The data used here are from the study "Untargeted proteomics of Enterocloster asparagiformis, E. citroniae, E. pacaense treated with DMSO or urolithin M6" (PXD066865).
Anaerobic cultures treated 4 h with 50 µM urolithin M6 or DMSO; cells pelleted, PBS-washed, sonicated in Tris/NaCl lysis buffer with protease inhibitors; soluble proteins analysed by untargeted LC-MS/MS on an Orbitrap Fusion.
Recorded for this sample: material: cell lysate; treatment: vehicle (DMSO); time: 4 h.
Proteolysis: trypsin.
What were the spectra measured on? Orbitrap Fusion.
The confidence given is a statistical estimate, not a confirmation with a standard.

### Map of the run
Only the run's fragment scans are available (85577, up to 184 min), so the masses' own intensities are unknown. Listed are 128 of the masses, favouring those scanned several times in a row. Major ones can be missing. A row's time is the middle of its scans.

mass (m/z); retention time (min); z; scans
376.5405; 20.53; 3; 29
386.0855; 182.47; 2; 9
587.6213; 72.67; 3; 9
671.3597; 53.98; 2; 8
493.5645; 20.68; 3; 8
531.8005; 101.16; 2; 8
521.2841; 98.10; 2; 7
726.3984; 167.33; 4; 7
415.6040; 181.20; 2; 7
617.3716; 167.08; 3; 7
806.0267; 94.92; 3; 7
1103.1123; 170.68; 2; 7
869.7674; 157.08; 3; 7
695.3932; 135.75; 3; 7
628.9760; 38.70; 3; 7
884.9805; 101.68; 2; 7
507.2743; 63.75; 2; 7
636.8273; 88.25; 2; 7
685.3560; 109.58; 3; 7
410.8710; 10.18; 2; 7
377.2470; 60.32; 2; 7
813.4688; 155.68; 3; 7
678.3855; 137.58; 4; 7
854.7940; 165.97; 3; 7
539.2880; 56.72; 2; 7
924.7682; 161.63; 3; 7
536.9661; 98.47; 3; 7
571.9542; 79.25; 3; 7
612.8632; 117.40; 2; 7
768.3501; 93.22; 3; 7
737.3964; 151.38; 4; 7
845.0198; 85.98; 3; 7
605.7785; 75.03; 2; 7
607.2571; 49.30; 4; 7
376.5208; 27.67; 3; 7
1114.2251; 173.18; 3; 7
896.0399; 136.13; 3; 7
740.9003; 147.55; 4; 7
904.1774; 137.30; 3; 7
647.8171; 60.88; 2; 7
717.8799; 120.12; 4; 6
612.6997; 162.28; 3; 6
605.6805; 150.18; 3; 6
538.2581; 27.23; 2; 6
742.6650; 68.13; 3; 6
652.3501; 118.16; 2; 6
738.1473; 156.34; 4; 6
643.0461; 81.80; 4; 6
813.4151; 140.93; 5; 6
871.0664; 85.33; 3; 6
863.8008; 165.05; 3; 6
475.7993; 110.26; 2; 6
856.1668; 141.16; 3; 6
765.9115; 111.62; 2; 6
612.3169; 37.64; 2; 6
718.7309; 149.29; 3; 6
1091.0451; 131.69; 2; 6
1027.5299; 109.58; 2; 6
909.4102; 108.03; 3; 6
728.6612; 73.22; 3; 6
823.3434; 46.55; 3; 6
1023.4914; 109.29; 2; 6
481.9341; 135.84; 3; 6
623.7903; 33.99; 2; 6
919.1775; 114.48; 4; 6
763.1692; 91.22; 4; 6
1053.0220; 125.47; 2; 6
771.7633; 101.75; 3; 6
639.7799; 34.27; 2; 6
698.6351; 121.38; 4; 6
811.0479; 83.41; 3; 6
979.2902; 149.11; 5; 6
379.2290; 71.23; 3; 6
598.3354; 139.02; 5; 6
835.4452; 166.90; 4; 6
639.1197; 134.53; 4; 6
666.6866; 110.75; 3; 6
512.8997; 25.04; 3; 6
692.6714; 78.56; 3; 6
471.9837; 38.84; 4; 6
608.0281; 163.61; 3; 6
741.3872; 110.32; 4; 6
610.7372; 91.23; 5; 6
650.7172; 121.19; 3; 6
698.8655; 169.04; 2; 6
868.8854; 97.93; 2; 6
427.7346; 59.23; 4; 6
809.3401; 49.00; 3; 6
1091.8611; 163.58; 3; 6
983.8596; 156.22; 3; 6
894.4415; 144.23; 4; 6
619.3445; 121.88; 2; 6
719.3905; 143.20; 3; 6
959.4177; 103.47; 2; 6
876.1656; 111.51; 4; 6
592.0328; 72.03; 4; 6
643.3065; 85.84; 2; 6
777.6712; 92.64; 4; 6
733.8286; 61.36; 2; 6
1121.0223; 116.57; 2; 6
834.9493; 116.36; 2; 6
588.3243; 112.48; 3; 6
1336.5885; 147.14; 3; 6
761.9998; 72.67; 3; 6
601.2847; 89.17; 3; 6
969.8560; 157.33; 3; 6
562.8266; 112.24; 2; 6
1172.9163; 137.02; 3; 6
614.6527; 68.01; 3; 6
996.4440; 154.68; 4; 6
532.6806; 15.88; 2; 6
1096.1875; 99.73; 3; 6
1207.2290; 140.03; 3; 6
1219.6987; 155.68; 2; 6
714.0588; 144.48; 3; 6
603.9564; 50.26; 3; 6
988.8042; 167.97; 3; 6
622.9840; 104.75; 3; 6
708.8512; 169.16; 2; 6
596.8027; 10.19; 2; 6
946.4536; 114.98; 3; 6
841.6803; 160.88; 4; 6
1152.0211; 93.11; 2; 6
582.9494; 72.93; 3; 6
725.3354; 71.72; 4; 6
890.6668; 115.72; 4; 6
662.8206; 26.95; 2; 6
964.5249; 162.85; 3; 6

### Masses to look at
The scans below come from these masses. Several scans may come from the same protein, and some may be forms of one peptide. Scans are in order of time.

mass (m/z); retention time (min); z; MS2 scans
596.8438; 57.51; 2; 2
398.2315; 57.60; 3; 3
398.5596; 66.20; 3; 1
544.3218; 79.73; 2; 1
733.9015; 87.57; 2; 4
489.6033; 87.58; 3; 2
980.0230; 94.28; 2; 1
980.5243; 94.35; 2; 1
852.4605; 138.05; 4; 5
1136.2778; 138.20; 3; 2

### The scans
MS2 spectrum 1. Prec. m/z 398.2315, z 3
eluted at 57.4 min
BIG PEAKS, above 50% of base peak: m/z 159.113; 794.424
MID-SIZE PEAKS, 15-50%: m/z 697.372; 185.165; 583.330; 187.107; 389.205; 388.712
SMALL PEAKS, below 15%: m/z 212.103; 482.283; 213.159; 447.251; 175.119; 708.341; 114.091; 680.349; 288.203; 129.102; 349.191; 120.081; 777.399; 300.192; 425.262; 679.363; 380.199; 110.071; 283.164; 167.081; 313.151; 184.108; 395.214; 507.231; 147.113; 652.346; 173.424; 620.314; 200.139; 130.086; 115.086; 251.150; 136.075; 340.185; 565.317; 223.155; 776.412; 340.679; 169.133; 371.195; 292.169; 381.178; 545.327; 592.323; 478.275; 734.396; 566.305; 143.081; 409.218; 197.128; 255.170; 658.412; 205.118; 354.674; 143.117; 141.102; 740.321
Match: SVIVPNTGHLR 0.99
From: UPF0597 protein ABID13_002835 (ABID13_002835, A0A3E2VS49, Enterocloster citroniae)
Annotation:
imm(H): 110.071
a2: 159.113
internal-VP-CO: 169.133
y1: 175.119
internal-PN-CO: 184.108
internal-VI-CO: 185.165
b2: 187.107
internal-VP: 197.128
internal-PN: 212.103
internal-VI: 213.159
internal-HL-CO: 223.155
internal-HL: 251.150
y5-H2O^2: 283.164
y2: 288.203
y5^2: 292.169
b3: 300.192
internal-PNT: 313.151
y6-H2O^2: 340.185
y6-NH3^2: 340.679
y6^2: 349.191
y7-H2O^2: 388.712
y7-NH3^2: 389.205
internal-TGHL: 409.218
y3: 425.262
y8^2: 447.251
y4: 482.283
internal-PNTGH: 507.231
y5-H2O: 565.317
y5-NH3: 566.305
y5: 583.330
internal-PNTGHL: 620.314
y6-H2O: 679.363
y6-NH3: 680.349
y6: 697.372
y7-H2O: 776.412
y7-NH3: 777.399
y7: 794.424

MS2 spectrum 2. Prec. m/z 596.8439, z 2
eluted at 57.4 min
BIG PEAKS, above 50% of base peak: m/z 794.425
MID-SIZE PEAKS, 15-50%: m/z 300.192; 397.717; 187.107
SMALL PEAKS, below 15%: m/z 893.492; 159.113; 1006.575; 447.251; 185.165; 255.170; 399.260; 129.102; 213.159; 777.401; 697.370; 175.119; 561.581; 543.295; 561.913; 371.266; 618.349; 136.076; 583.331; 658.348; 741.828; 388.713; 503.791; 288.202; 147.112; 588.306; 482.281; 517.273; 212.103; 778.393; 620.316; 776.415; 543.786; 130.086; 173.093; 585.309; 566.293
The same neutral mass as scan 1, at another charge and at about the same time. Recurring here: that scan's b3, y1, y2, y4, y5, y6, y7 and y8^2.
Match: SVIVPNTGHLR 0.99
From: UPF0597 protein ABID13_002835 (ABID13_002835, A0A3E2VS49, Enterocloster citroniae)
Annotation:
a2: 159.113
y1: 175.119
internal-VI-CO: 185.165
b2: 187.107
internal-PN: 212.103
internal-VI: 213.159
y2: 288.202
b3: 300.192
a4: 371.266
y7-H2O^2: 388.713
y7^2: 397.717
b4: 399.260
y8^2: 447.251
y4: 482.281
y9^2: 503.791
y5: 583.331
internal-PNTGHL: 620.316
y6: 697.370
y7-H2O: 776.415
y7-NH3: 777.401
y7: 794.425
y8: 893.492
y9: 1006.575

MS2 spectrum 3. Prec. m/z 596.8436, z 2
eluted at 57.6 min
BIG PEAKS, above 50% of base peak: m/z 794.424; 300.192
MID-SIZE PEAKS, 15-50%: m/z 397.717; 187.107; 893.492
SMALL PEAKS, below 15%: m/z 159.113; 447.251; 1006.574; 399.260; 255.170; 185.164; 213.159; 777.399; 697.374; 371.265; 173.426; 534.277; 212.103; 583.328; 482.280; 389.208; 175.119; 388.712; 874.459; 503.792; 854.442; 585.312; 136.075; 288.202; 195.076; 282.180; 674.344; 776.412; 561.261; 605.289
Same neutral mass as scan 1, in a different charge state and at about the same time. The peaks in common include that scan's b3, y1, y2, y4, y5, y6, y7 and y8^2.
Match: SVIVPNTGHLR 0.99
From: UPF0597 protein ABID13_002835 (ABID13_002835, A0A3E2VS49, Enterocloster citroniae)
Annotation:
a2: 159.113
y1: 175.119
internal-VI-CO: 185.164
b2: 187.107
internal-PN: 212.103
internal-VI: 213.159
b3-H2O: 282.180
y2: 288.202
b3: 300.192
a4: 371.265
y7-H2O^2: 388.712
y7^2: 397.717
b4: 399.260
y8^2: 447.251
y4: 482.280
y9^2: 503.792
y5: 583.328
y6: 697.374
y7-H2O: 776.412
y7-NH3: 777.399
y7: 794.424
y8: 893.492
y9: 1006.574

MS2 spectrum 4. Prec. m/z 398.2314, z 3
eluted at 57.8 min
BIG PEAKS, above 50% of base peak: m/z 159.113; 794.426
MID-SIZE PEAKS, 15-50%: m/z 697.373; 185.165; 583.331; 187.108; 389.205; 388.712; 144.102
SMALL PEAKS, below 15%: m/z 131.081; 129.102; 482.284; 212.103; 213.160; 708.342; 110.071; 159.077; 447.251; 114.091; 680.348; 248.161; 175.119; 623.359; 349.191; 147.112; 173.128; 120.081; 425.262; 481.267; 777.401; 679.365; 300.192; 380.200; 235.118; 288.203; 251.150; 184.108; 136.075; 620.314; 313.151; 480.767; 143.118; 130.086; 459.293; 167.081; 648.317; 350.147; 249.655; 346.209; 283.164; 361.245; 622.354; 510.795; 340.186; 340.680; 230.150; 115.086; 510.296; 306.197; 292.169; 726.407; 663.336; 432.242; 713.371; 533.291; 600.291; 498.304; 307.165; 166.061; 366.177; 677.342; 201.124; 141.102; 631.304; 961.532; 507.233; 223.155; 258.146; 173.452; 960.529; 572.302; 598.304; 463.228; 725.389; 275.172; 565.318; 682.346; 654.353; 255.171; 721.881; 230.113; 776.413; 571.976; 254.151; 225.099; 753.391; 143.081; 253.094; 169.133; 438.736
Same neutral mass as scan 3, in a different charge state and at about the same time. The peaks in common include scan 3's b3, y1, y2, y4, y5, y6, y7 and y8^2.
Match: SVIVPNTGHLR 0.99
From: UPF0597 protein ABID13_002835 (ABID13_002835, A0A3E2VS49, Enterocloster citroniae)
Annotation:
imm(H): 110.071
internal-TG-CO: 131.081
internal-TG: 159.077
a2: 159.113
y1: 175.119
internal-PN-CO: 184.108
internal-VI-CO: 185.165
b2: 187.108
internal-PN: 212.103
internal-VI: 213.160
internal-HL-CO: 223.155
internal-HL: 251.150
y5-H2O^2: 283.164
y2: 288.203
y5^2: 292.169
b3: 300.192
internal-PNT: 313.151
y6-H2O^2: 340.186
y6-NH3^2: 340.680
y6^2: 349.191
y7-H2O^2: 388.712
y7-NH3^2: 389.205
y3: 425.262
y8-NH3^2: 438.736
y8^2: 447.251
y4: 482.284
internal-PNTGH: 507.233
y5-H2O: 565.318
y5: 583.331
internal-PNTGHL: 620.314
y6-H2O: 679.365
y6-NH3: 680.348
y6: 697.373
y7-H2O: 776.413
y7-NH3: 777.401
y7: 794.426

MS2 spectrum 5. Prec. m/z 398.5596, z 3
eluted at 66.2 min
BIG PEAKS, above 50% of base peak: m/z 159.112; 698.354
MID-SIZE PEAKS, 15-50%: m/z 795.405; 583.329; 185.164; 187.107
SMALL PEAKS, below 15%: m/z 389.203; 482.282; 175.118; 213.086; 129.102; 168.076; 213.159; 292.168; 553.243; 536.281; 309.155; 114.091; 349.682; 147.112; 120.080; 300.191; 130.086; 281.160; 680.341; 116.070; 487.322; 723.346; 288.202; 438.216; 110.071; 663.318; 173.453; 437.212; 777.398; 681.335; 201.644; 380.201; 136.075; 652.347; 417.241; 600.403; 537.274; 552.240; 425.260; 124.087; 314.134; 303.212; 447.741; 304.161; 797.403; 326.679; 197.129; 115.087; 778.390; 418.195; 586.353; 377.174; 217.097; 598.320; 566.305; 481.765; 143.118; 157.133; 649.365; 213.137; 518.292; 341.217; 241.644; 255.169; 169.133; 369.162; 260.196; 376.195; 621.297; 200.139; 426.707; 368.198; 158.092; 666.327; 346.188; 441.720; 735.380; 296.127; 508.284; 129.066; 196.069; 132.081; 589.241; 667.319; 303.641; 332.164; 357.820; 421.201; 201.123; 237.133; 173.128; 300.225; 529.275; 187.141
Relative to scan 2, the neutral mass is about 0.98 Da heavier. The peaks in common include scan 2's b2, b3, y1, y2, y4 and y5. Moved by the same mass, divided by the ion's charge: that scan's y6 to 698.354, y7 to 795.405, y8^2 to 447.741.
Match: SVIVPN[+0.9840]TGHLR 0.99
From: UPF0597 protein ABID13_002835 (ABID13_002835, A0A3E2VS49, Enterocloster citroniae)
Annotation:
imm(H): 110.071
y1-NH3: 158.092
a2: 159.112
internal-VP-CO: 169.133
y1: 175.118
internal-VI-CO: 185.164
b2: 187.107
internal-VP: 197.129
internal-PN[+0.9840]: 213.086
y3^2: 213.137
internal-VI: 213.159
y4^2: 241.644
y2: 288.202
y5^2: 292.168
b3: 300.191
internal-PN[+0.9840]T: 314.134
y6^2: 349.682
y7-H2O^2: 389.203
y3: 425.260
y8^2: 447.741
y4: 482.282
y5-NH3: 566.305
y5: 583.329
internal-PN[+0.9840]TGHL: 621.297
y6-H2O: 680.341
y6-NH3: 681.335
y6: 698.354
y7-H2O: 777.398
y7: 795.405

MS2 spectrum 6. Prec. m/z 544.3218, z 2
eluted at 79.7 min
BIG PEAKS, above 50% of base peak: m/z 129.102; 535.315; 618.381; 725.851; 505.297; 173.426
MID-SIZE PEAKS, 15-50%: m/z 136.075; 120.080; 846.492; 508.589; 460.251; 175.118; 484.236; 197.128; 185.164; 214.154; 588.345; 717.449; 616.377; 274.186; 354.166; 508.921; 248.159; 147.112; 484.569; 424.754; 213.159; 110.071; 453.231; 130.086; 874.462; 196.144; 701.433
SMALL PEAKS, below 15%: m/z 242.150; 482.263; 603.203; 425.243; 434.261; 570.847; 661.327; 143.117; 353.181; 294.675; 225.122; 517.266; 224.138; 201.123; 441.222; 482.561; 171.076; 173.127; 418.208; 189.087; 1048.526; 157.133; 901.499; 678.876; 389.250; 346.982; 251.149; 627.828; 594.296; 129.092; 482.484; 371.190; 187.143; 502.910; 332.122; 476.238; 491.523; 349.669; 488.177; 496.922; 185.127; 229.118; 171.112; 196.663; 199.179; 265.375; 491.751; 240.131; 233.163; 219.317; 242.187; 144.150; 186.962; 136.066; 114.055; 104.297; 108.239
Match: QLEVIASVTK 0.99
From: UPF0597 protein ABID13_002835 (ABID13_002835, A0A3E2VS49, Enterocloster citroniae)
Annotation:
y1-H2O: 129.102
y1-NH3: 130.086
y1: 147.112
a2: 214.154
b2-H2O: 224.138
b2-NH3: 225.122
b2: 242.150
y2: 248.159
b3-H2O: 353.181
b3-NH3: 354.166
b3: 371.190
y4: 434.261
b4-NH3: 453.231
y5: 505.297
precursor-H2O^2: 535.315
y6: 618.381
y7: 717.449
y8: 846.492

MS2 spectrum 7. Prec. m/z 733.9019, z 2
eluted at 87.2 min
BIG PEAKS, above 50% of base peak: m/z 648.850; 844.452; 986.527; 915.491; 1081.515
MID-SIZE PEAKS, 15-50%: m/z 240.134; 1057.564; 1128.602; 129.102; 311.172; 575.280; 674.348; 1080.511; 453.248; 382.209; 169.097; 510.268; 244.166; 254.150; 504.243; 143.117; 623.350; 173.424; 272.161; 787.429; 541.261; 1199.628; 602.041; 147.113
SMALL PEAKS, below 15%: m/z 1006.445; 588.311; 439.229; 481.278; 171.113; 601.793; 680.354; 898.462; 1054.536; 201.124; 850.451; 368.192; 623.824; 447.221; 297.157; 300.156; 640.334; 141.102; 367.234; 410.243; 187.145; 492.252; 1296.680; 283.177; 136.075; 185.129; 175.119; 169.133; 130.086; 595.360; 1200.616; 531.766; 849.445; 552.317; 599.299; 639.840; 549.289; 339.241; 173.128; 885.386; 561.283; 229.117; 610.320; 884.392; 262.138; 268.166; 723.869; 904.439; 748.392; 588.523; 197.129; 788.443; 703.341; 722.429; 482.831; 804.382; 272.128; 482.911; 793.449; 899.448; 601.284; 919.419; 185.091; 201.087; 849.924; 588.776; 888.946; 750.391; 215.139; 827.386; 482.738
Match: GIPAAAAAGIVAGNADK 0.99
From: UPF0597 protein ABID13_002835 (ABID13_002835, A0A3E2VS49, Enterocloster citroniae)
Annotation:
y1-H2O: 129.102
y1-NH3: 130.086
internal-PA-CO: 141.102
a2: 143.117
y1: 147.113
internal-PA: 169.097
b2: 171.113
internal-PAA: 240.134
y2: 262.138
b3: 268.166
internal-PAAA: 311.172
internal-PAAAA: 382.209
b5: 410.243
y4: 447.221
internal-PAAAAA: 453.248
b6: 481.278
y5: 504.243
b7: 552.317
y6: 575.280
a8: 595.360
b8: 623.350
y15-H2O^2: 639.840
y15-NH3^2: 640.334
y15^2: 648.850
y7: 674.348
y8: 787.429
b10: 793.449
y9: 844.452
y10-NH3: 898.462
y10: 915.491
y11: 986.527
y12: 1057.564
y13: 1128.602
y14: 1199.628
y15: 1296.680

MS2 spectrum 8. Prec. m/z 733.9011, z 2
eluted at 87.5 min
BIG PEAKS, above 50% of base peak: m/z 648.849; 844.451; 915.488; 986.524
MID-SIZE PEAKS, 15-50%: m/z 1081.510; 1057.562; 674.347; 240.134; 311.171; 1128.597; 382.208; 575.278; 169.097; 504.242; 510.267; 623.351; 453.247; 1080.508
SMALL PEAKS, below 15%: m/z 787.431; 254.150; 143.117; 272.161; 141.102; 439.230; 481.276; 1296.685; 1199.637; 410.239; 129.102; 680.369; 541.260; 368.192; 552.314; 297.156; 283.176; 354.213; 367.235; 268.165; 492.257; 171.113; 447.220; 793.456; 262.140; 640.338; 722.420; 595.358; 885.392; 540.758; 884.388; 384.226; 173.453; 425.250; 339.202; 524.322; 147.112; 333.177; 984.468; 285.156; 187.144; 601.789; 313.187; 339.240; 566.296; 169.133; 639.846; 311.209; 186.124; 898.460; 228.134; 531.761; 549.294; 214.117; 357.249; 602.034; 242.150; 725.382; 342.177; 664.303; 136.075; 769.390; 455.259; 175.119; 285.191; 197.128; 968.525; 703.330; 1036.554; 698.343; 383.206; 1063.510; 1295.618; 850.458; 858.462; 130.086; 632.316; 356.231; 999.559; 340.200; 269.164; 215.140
The same precursor as scan 7 and at about the same time. The peaks in common include scan 7's y9, y10, y11, y12, y13, y14, y15 and y15^2.
Match: GIPAAAAAGIVAGNADK 0.99
From: UPF0597 protein ABID13_002835 (ABID13_002835, A0A3E2VS49, Enterocloster citroniae)
Annotation:
y1-H2O: 129.102
y1-NH3: 130.086
internal-PA-CO: 141.102
a2: 143.117
y1: 147.112
internal-PA: 169.097
b2: 171.113
internal-AAA: 214.117
internal-VAG: 228.134
internal-PAA: 240.134
internal-AGI: 242.150
y2: 262.140
b3: 268.165
internal-AAAA: 285.156
internal-PAAA: 311.171
a4: 311.209
internal-AAGI: 313.187
y3: 333.177
b4: 339.202
internal-VAGN: 342.177
internal-PAAAA: 382.208
b5: 410.239
y4: 447.220
internal-PAAAAA: 453.247
b6: 481.276
y5: 504.242
a7: 524.322
b7: 552.314
y6: 575.278
a8: 595.358
b8: 623.351
y15-H2O^2: 639.846
y15-NH3^2: 640.338
y15^2: 648.849
y7: 674.347
b9: 680.369
precursor-NH3^2: 725.382
y8: 787.431
b10: 793.456
y9: 844.451
y10-NH3: 898.460
y10: 915.488
y11: 986.524
y12: 1057.562
y13: 1128.597
y14: 1199.637
y15: 1296.685

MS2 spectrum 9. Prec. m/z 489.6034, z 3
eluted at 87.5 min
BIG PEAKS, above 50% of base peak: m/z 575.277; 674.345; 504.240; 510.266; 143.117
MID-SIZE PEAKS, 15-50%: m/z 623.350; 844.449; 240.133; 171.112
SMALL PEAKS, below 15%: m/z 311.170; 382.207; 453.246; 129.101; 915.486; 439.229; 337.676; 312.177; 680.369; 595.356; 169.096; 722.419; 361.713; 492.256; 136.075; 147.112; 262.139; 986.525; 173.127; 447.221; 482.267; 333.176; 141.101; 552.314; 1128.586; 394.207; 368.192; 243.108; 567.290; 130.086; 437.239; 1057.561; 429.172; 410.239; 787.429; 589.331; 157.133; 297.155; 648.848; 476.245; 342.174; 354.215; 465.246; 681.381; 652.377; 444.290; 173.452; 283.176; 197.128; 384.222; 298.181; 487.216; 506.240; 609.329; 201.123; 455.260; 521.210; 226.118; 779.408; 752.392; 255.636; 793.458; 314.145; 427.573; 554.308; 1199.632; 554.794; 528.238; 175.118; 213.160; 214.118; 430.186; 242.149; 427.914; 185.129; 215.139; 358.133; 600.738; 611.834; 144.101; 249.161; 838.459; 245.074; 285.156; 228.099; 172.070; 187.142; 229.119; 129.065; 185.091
Same neutral mass as scan 8, at another charge and at about the same time. Shared peaks include scan 8's y7, y8, y9, y10, y11, y12, y14 and y15^2.
Match: GIPAAAAAGIVAGNADK 0.99
From: UPF0597 protein ABID13_002835 (ABID13_002835, A0A3E2VS49, Enterocloster citroniae)
Annotation:
internal-AG: 129.065
y1-H2O: 129.101
y1-NH3: 130.086
internal-PA-CO: 141.101
a2: 143.117
y1: 147.112
internal-PA: 169.096
b2: 171.112
internal-GN: 172.070
internal-IV: 213.160
internal-AAA: 214.118
internal-PAA: 240.133
internal-AGI: 242.149
internal-AGN: 243.108
y2: 262.139
internal-AAAA: 285.156
internal-PAAA: 311.170
internal-AGNA: 314.145
y3: 333.176
y7^2: 337.676
internal-VAGN: 342.174
internal-GNAD: 358.133
internal-PAAAA: 382.207
b5: 410.239
y4: 447.221
internal-PAAAAA: 453.246
y5-NH3: 487.216
y5: 504.240
b7: 552.314
y6: 575.277
a8: 595.356
b8: 623.350
y15^2: 648.848
a9: 652.377
y7: 674.345
b9: 680.369
y8: 787.429
b10: 793.458
y9: 844.449
y10: 915.486
y11: 986.525
y12: 1057.561
y14: 1199.632

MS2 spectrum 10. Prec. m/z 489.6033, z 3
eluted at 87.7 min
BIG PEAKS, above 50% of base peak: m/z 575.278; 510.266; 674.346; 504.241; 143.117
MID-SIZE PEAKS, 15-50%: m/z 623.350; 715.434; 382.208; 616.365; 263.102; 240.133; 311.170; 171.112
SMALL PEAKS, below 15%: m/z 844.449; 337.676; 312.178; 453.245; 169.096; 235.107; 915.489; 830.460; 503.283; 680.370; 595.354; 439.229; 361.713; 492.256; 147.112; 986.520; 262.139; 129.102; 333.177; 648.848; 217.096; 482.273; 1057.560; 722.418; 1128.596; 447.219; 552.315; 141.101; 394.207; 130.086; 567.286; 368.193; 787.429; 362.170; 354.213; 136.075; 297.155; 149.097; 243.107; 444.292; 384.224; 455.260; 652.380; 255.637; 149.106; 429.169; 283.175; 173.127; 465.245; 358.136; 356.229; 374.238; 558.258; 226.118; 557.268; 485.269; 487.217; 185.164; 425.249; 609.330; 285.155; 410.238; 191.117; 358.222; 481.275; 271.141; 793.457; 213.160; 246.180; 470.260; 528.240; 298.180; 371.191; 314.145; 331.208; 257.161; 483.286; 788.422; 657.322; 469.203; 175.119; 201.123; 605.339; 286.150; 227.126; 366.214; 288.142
The same precursor as scan 9 and at about the same time. Shared peaks include scan 9's y7, y7^2, y8, y9, y10, y11, y12 and y15^2.
Match: GIPAAAAAGIVAGNADK 0.99
From: UPF0597 protein ABID13_002835 (ABID13_002835, A0A3E2VS49, Enterocloster citroniae)
Annotation:
y1-H2O: 129.102
y1-NH3: 130.086
internal-PA-CO: 141.101
a2: 143.117
y1: 147.112
internal-PA: 169.096
b2: 171.112
internal-IV-CO: 185.164
internal-IV: 213.160
internal-PAA: 240.133
internal-AGN: 243.107
y2: 262.139
internal-AAAG: 271.141
internal-AAAA: 285.155
y6^2: 288.142
internal-PAAA: 311.170
internal-AGNA: 314.145
y3: 333.177
y7^2: 337.676
internal-GNAD: 358.136
internal-PAAAA: 382.208
b5: 410.238
y4: 447.219
internal-PAAAAA: 453.245
b6: 481.275
y5-NH3: 487.217
y5: 504.241
b7: 552.315
y6-H2O: 557.268
y6: 575.278
a8: 595.354
b8-H2O: 605.339
b8: 623.350
y15^2: 648.848
a9: 652.380
y7-NH3: 657.322
y7: 674.346
b9: 680.370
y8: 787.429
b10: 793.457
y9: 844.449
y10: 915.489
y11: 986.520
y12: 1057.560
y13: 1128.596

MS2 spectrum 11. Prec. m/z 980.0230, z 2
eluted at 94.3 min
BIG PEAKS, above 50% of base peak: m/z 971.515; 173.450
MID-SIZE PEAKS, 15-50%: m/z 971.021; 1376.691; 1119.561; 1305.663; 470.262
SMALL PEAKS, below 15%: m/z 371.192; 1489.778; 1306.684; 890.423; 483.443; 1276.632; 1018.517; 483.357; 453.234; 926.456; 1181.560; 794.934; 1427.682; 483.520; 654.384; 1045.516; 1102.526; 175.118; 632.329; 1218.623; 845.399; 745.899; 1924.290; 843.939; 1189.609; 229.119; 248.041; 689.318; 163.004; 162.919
Compared with scan 6, the neutral mass is about 871.40 Da heavier. Shared peaks include that scan's b3. Shifted by that mass: scan 6's y1 to 1018.517 (y8 here), y2 to 1119.561 (y9 here), y4 to 1305.663 (y11 here), y5 to 1376.691 (y12 here), y6 to 1489.778 (y13 here).
Match: QLEVIASVTKEEQESIR 0.99
From: UPF0597 protein ABID13_002835 (ABID13_002835, A0A3E2VS49, Enterocloster citroniae)
Annotation:
y1: 175.118
internal-EV: 229.119
b3: 371.192
b4-NH3: 453.234
b4: 470.262
y5: 632.329
b6: 654.384
y14^2: 794.934
y7: 890.423
precursor-H2O^2: 971.021
precursor-NH3^2: 971.515
y8: 1018.517
y9-NH3: 1102.526
y9: 1119.561
y10: 1218.623
y11: 1305.663
y12: 1376.691
y13: 1489.778

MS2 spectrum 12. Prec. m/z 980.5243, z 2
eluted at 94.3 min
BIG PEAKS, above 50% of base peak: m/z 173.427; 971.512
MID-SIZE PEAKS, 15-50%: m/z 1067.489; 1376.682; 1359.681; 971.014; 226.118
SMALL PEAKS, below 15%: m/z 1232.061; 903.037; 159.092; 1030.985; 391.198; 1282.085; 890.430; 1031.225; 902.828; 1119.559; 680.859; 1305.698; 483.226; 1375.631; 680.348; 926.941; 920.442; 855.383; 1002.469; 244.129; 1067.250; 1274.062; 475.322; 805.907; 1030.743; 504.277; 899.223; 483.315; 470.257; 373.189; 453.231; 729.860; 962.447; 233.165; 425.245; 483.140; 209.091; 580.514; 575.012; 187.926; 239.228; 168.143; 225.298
Match: QLEVIASVTKEEQESIR with an M+1 precursor 0.75
From: UPF0597 protein ABID13_002835 (ABID13_002835, A0A3E2VS49, Enterocloster citroniae), if the peptide is right
Annotation:
b4-NH3: 453.231
b4: 470.257
y4: 504.277
y12-NH3^2: 680.348
y7: 890.430
precursor-H2O^2: 971.014
precursor-NH3^2: 971.512
y9: 1119.559
y12-NH3: 1359.681
y12: 1376.682

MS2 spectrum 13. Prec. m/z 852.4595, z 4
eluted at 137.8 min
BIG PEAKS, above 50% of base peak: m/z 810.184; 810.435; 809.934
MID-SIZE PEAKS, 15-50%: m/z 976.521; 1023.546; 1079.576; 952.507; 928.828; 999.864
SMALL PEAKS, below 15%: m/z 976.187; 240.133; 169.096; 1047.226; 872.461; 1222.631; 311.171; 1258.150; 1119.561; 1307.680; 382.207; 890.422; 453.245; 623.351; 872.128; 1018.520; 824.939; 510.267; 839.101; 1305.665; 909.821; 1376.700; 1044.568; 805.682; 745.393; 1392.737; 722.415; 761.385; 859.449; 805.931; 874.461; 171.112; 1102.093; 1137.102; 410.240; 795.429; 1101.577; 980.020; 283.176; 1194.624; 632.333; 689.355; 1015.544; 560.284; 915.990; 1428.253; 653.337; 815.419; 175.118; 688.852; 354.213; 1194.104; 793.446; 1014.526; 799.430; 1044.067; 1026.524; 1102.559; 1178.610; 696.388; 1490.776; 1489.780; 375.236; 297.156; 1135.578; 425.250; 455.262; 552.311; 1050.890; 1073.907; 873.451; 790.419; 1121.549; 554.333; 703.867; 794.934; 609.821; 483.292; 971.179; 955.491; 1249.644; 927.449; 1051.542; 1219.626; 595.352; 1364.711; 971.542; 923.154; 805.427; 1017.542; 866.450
Compared with scan 11, this peptide measures about 1447.78 Da heavier. Recurring here: scan 11's y5, y7, y8, y9, y11, y12, y13 and y14^2.
Match: GIPAAAAAGIVAGNADKQLEVIASVTKEEQESIR 0.99
From: UPF0597 protein ABID13_002835 (ABID13_002835, A0A3E2VS49, Enterocloster citroniae)
Annotation:
b2: 171.112
y1: 175.118
internal-PAA: 240.133
internal-PAAA: 311.171
y3: 375.236
internal-PAAAA: 382.207
b5: 410.240
internal-PAAAAA: 453.245
b7: 552.311
y9^2: 560.284
a8: 595.352
y10^2: 609.821
b8: 623.351
y5: 632.333
y11^2: 653.337
y12^2: 688.852
y12^2 13C: 689.355
y18^3: 696.388
y13^2: 745.393
y6: 761.385
b10: 793.446
y14^2: 794.934
y14^2 13C: 795.429
y32^4: 809.934
y32^4 13C: 810.184
y32^4 13C2: 810.435
y22^3: 815.419
y23^3: 839.101
y15^2: 859.449
y24^3: 872.128
y24^3 13C: 872.461
y7: 890.422
y25^3: 909.821
y16^2: 915.990
y26^3: 928.828
y27^3: 952.507
y28^3: 976.187
y28^3 13C: 976.521
y17^2: 980.020
y29^3: 999.864
y8: 1018.520
y30^3: 1023.546
y18^2: 1044.067
y18^2 13C: 1044.568
y31^3: 1047.226
y32^3: 1079.576
y19^2: 1101.577
y9: 1119.561
y20^2: 1137.102
y21^2: 1194.104
y22^2: 1222.631
y23-NH3^2: 1249.644
y23^2: 1258.150
y11: 1305.665
y24^2: 1307.680
y12: 1376.700
y26^2: 1392.737
y27^2: 1428.253
y13: 1489.780
y29-NH3^2: 1490.776

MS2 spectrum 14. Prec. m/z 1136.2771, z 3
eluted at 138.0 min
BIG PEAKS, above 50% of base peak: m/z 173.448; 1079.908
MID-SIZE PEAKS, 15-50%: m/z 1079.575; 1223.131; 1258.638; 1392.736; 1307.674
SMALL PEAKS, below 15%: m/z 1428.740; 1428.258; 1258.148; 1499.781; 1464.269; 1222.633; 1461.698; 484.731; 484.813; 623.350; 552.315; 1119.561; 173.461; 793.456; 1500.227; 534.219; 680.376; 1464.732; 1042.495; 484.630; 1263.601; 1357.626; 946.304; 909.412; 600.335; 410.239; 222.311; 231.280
Same neutral mass as scan 13, at another charge and at about the same time. Shared peaks include that scan's b10, y9, y22^2, y23^2, y24^2, y26^2, y27^2 and y32^3.
Match: GIPAAAAAGIVAGNADKQLEVIASVTKEEQESIR 0.60
From: UPF0597 protein ABID13_002835 (ABID13_002835, A0A3E2VS49, Enterocloster citroniae), if the peptide is right
Annotation:
b5: 410.239
b7: 552.315
b8: 623.350
b9: 680.376
b10: 793.456
y32^3: 1079.575
y32^3 13C: 1079.908
y9: 1119.561
y22^2: 1222.633
y22^2 13C: 1223.131
y23^2: 1258.148
y24^2: 1307.674
y26^2: 1392.736
y27^2: 1428.258

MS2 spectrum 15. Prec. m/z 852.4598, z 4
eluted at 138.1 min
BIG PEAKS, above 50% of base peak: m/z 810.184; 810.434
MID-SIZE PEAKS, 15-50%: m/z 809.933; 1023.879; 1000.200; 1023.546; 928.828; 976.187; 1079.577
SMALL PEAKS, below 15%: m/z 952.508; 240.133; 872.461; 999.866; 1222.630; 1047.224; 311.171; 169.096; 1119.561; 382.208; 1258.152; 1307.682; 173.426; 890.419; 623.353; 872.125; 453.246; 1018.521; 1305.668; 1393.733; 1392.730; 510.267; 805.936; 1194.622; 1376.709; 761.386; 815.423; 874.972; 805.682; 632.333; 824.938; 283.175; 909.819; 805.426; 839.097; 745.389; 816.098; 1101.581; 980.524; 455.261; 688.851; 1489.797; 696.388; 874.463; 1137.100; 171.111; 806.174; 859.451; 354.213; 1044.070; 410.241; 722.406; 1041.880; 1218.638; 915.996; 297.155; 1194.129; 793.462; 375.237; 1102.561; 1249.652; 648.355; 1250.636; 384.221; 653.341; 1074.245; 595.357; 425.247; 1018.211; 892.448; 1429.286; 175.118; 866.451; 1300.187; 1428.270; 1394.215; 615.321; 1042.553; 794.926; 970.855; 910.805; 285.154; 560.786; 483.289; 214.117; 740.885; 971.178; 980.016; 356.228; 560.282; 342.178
The same precursor as scan 13 and at about the same time. Shared peaks include scan 13's y27^2, y27^3, y28^3, y29^3, y30^3, y31^3, y32^3 and y32^4.
Match: GIPAAAAAGIVAGNADKQLEVIASVTKEEQESIR 0.99
From: UPF0597 protein ABID13_002835 (ABID13_002835, A0A3E2VS49, Enterocloster citroniae)
Annotation:
b2: 171.111
y1: 175.118
internal-AAA: 214.117
internal-PAA: 240.133
internal-AAAA: 285.154
internal-PAAA: 311.171
internal-VAGN: 342.178
y3: 375.237
internal-PAAAA: 382.208
b5: 410.241
internal-PAAAAA: 453.246
y9^2: 560.282
y9^2 13C: 560.786
a8: 595.357
y5-NH3: 615.321
b8: 623.353
y5: 632.333
y11^2: 653.341
y12^2: 688.851
y18^3: 696.388
y13^2: 745.389
y6: 761.386
b10: 793.462
y14^2: 794.926
y32^4: 809.933
y32^4 13C: 810.184
y32^4 13C2: 810.434
y22^3: 815.423
y23^3: 839.097
y15^2: 859.451
y24^3: 872.125
y24^3 13C: 872.461
y7: 890.419
y25^3: 909.819
y16^2: 915.996
y26^3: 928.828
y27^3: 952.508
y28^3: 976.187
y17^2: 980.016
y17^2 13C: 980.524
y29^3: 999.866
y29^3 13C: 1000.200
y8: 1018.521
y30^3: 1023.546
y30^3 13C: 1023.879
y18^2: 1044.070
y31^3: 1047.224
y32^3: 1079.577
y19^2: 1101.581
y9: 1119.561
y20^2: 1137.100
y21^2: 1194.129
y21^2 13C: 1194.622
y10: 1218.638
y22^2: 1222.630
y23-NH3^2: 1249.652
y23^2: 1258.152
y11: 1305.668
y24^2: 1307.682
y12: 1376.709
y26^2: 1392.730
y27^2: 1428.270
y13: 1489.797

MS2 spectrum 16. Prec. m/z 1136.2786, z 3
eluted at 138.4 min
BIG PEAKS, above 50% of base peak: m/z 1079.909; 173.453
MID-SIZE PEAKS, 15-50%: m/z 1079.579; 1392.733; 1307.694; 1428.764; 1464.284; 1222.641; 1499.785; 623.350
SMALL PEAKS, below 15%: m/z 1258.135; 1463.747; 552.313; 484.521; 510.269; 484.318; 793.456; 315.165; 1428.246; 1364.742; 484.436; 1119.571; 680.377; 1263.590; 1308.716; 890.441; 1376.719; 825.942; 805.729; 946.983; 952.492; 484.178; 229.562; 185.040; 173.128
Same neutral mass as scan 15, in a different charge state and at about the same time. The peaks in common include that scan's y9, y12, y22^2, y23^2, y24^2, y26^2, y27^2 and y32^3.
Match: GIPAAAAAGIVAGNADKQLEVIASVTKEEQESIR 0.60
From: UPF0597 protein ABID13_002835 (ABID13_002835, A0A3E2VS49, Enterocloster citroniae), if the peptide is right
Annotation:
internal-ADK: 315.165
b7: 552.313
b8: 623.350
b9: 680.377
b10: 793.456
y32^3: 1079.579
y32^3 13C: 1079.909
y9: 1119.571
y22^2: 1222.641
y23^2: 1258.135
y24^2: 1307.694
y12: 1376.719
y26^2: 1392.733
y27^2: 1428.246

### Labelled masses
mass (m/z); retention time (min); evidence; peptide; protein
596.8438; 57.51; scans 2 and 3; SVIVPNTGHLR; UPF0597 protein ABID13_002835 (A0A3E2VS49)
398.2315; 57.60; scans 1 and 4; SVIVPNTGHLR; UPF0597 protein ABID13_002835 (A0A3E2VS49)
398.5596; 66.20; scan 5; SVIVPN[+0.9840]TGHLR; UPF0597 protein ABID13_002835 (A0A3E2VS49)
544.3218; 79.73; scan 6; QLEVIASVTK; UPF0597 protein ABID13_002835 (A0A3E2VS49)
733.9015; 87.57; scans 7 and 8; GIPAAAAAGIVAGNADK; UPF0597 protein ABID13_002835 (A0A3E2VS49)
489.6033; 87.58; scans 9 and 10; GIPAAAAAGIVAGNADK; UPF0597 protein ABID13_002835 (A0A3E2VS49)
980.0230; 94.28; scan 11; QLEVIASVTKEEQESIR; UPF0597 protein ABID13_002835 (A0A3E2VS49)
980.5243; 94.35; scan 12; QLEVIASVTKEEQESIR with an M+1 precursor (uncertain); UPF0597 protein ABID13_002835 (A0A3E2VS49), if the peptide is right
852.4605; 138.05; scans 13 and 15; GIPAAAAAGIVAGNADKQLEVIASVTKEEQESIR; UPF0597 protein ABID13_002835 (A0A3E2VS49)
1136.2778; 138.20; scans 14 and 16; GIPAAAAAGIVAGNADKQLEVIASVTKEEQESIR (uncertain); UPF0597 protein ABID13_002835 (A0A3E2VS49), if the peptide is right

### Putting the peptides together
- Scans 1, 2, 3, 4, 5, 6, 7, 8, 9, 10, 11, 13 and 15: 5 peptides of UPF0597 protein ABID13_002835 (ABID13_002835, A0A3E2VS49, Enterocloster citroniae). These scans cover residues 63-107 of its 433 residues. Scans 12, 14 and 16 may belong here too.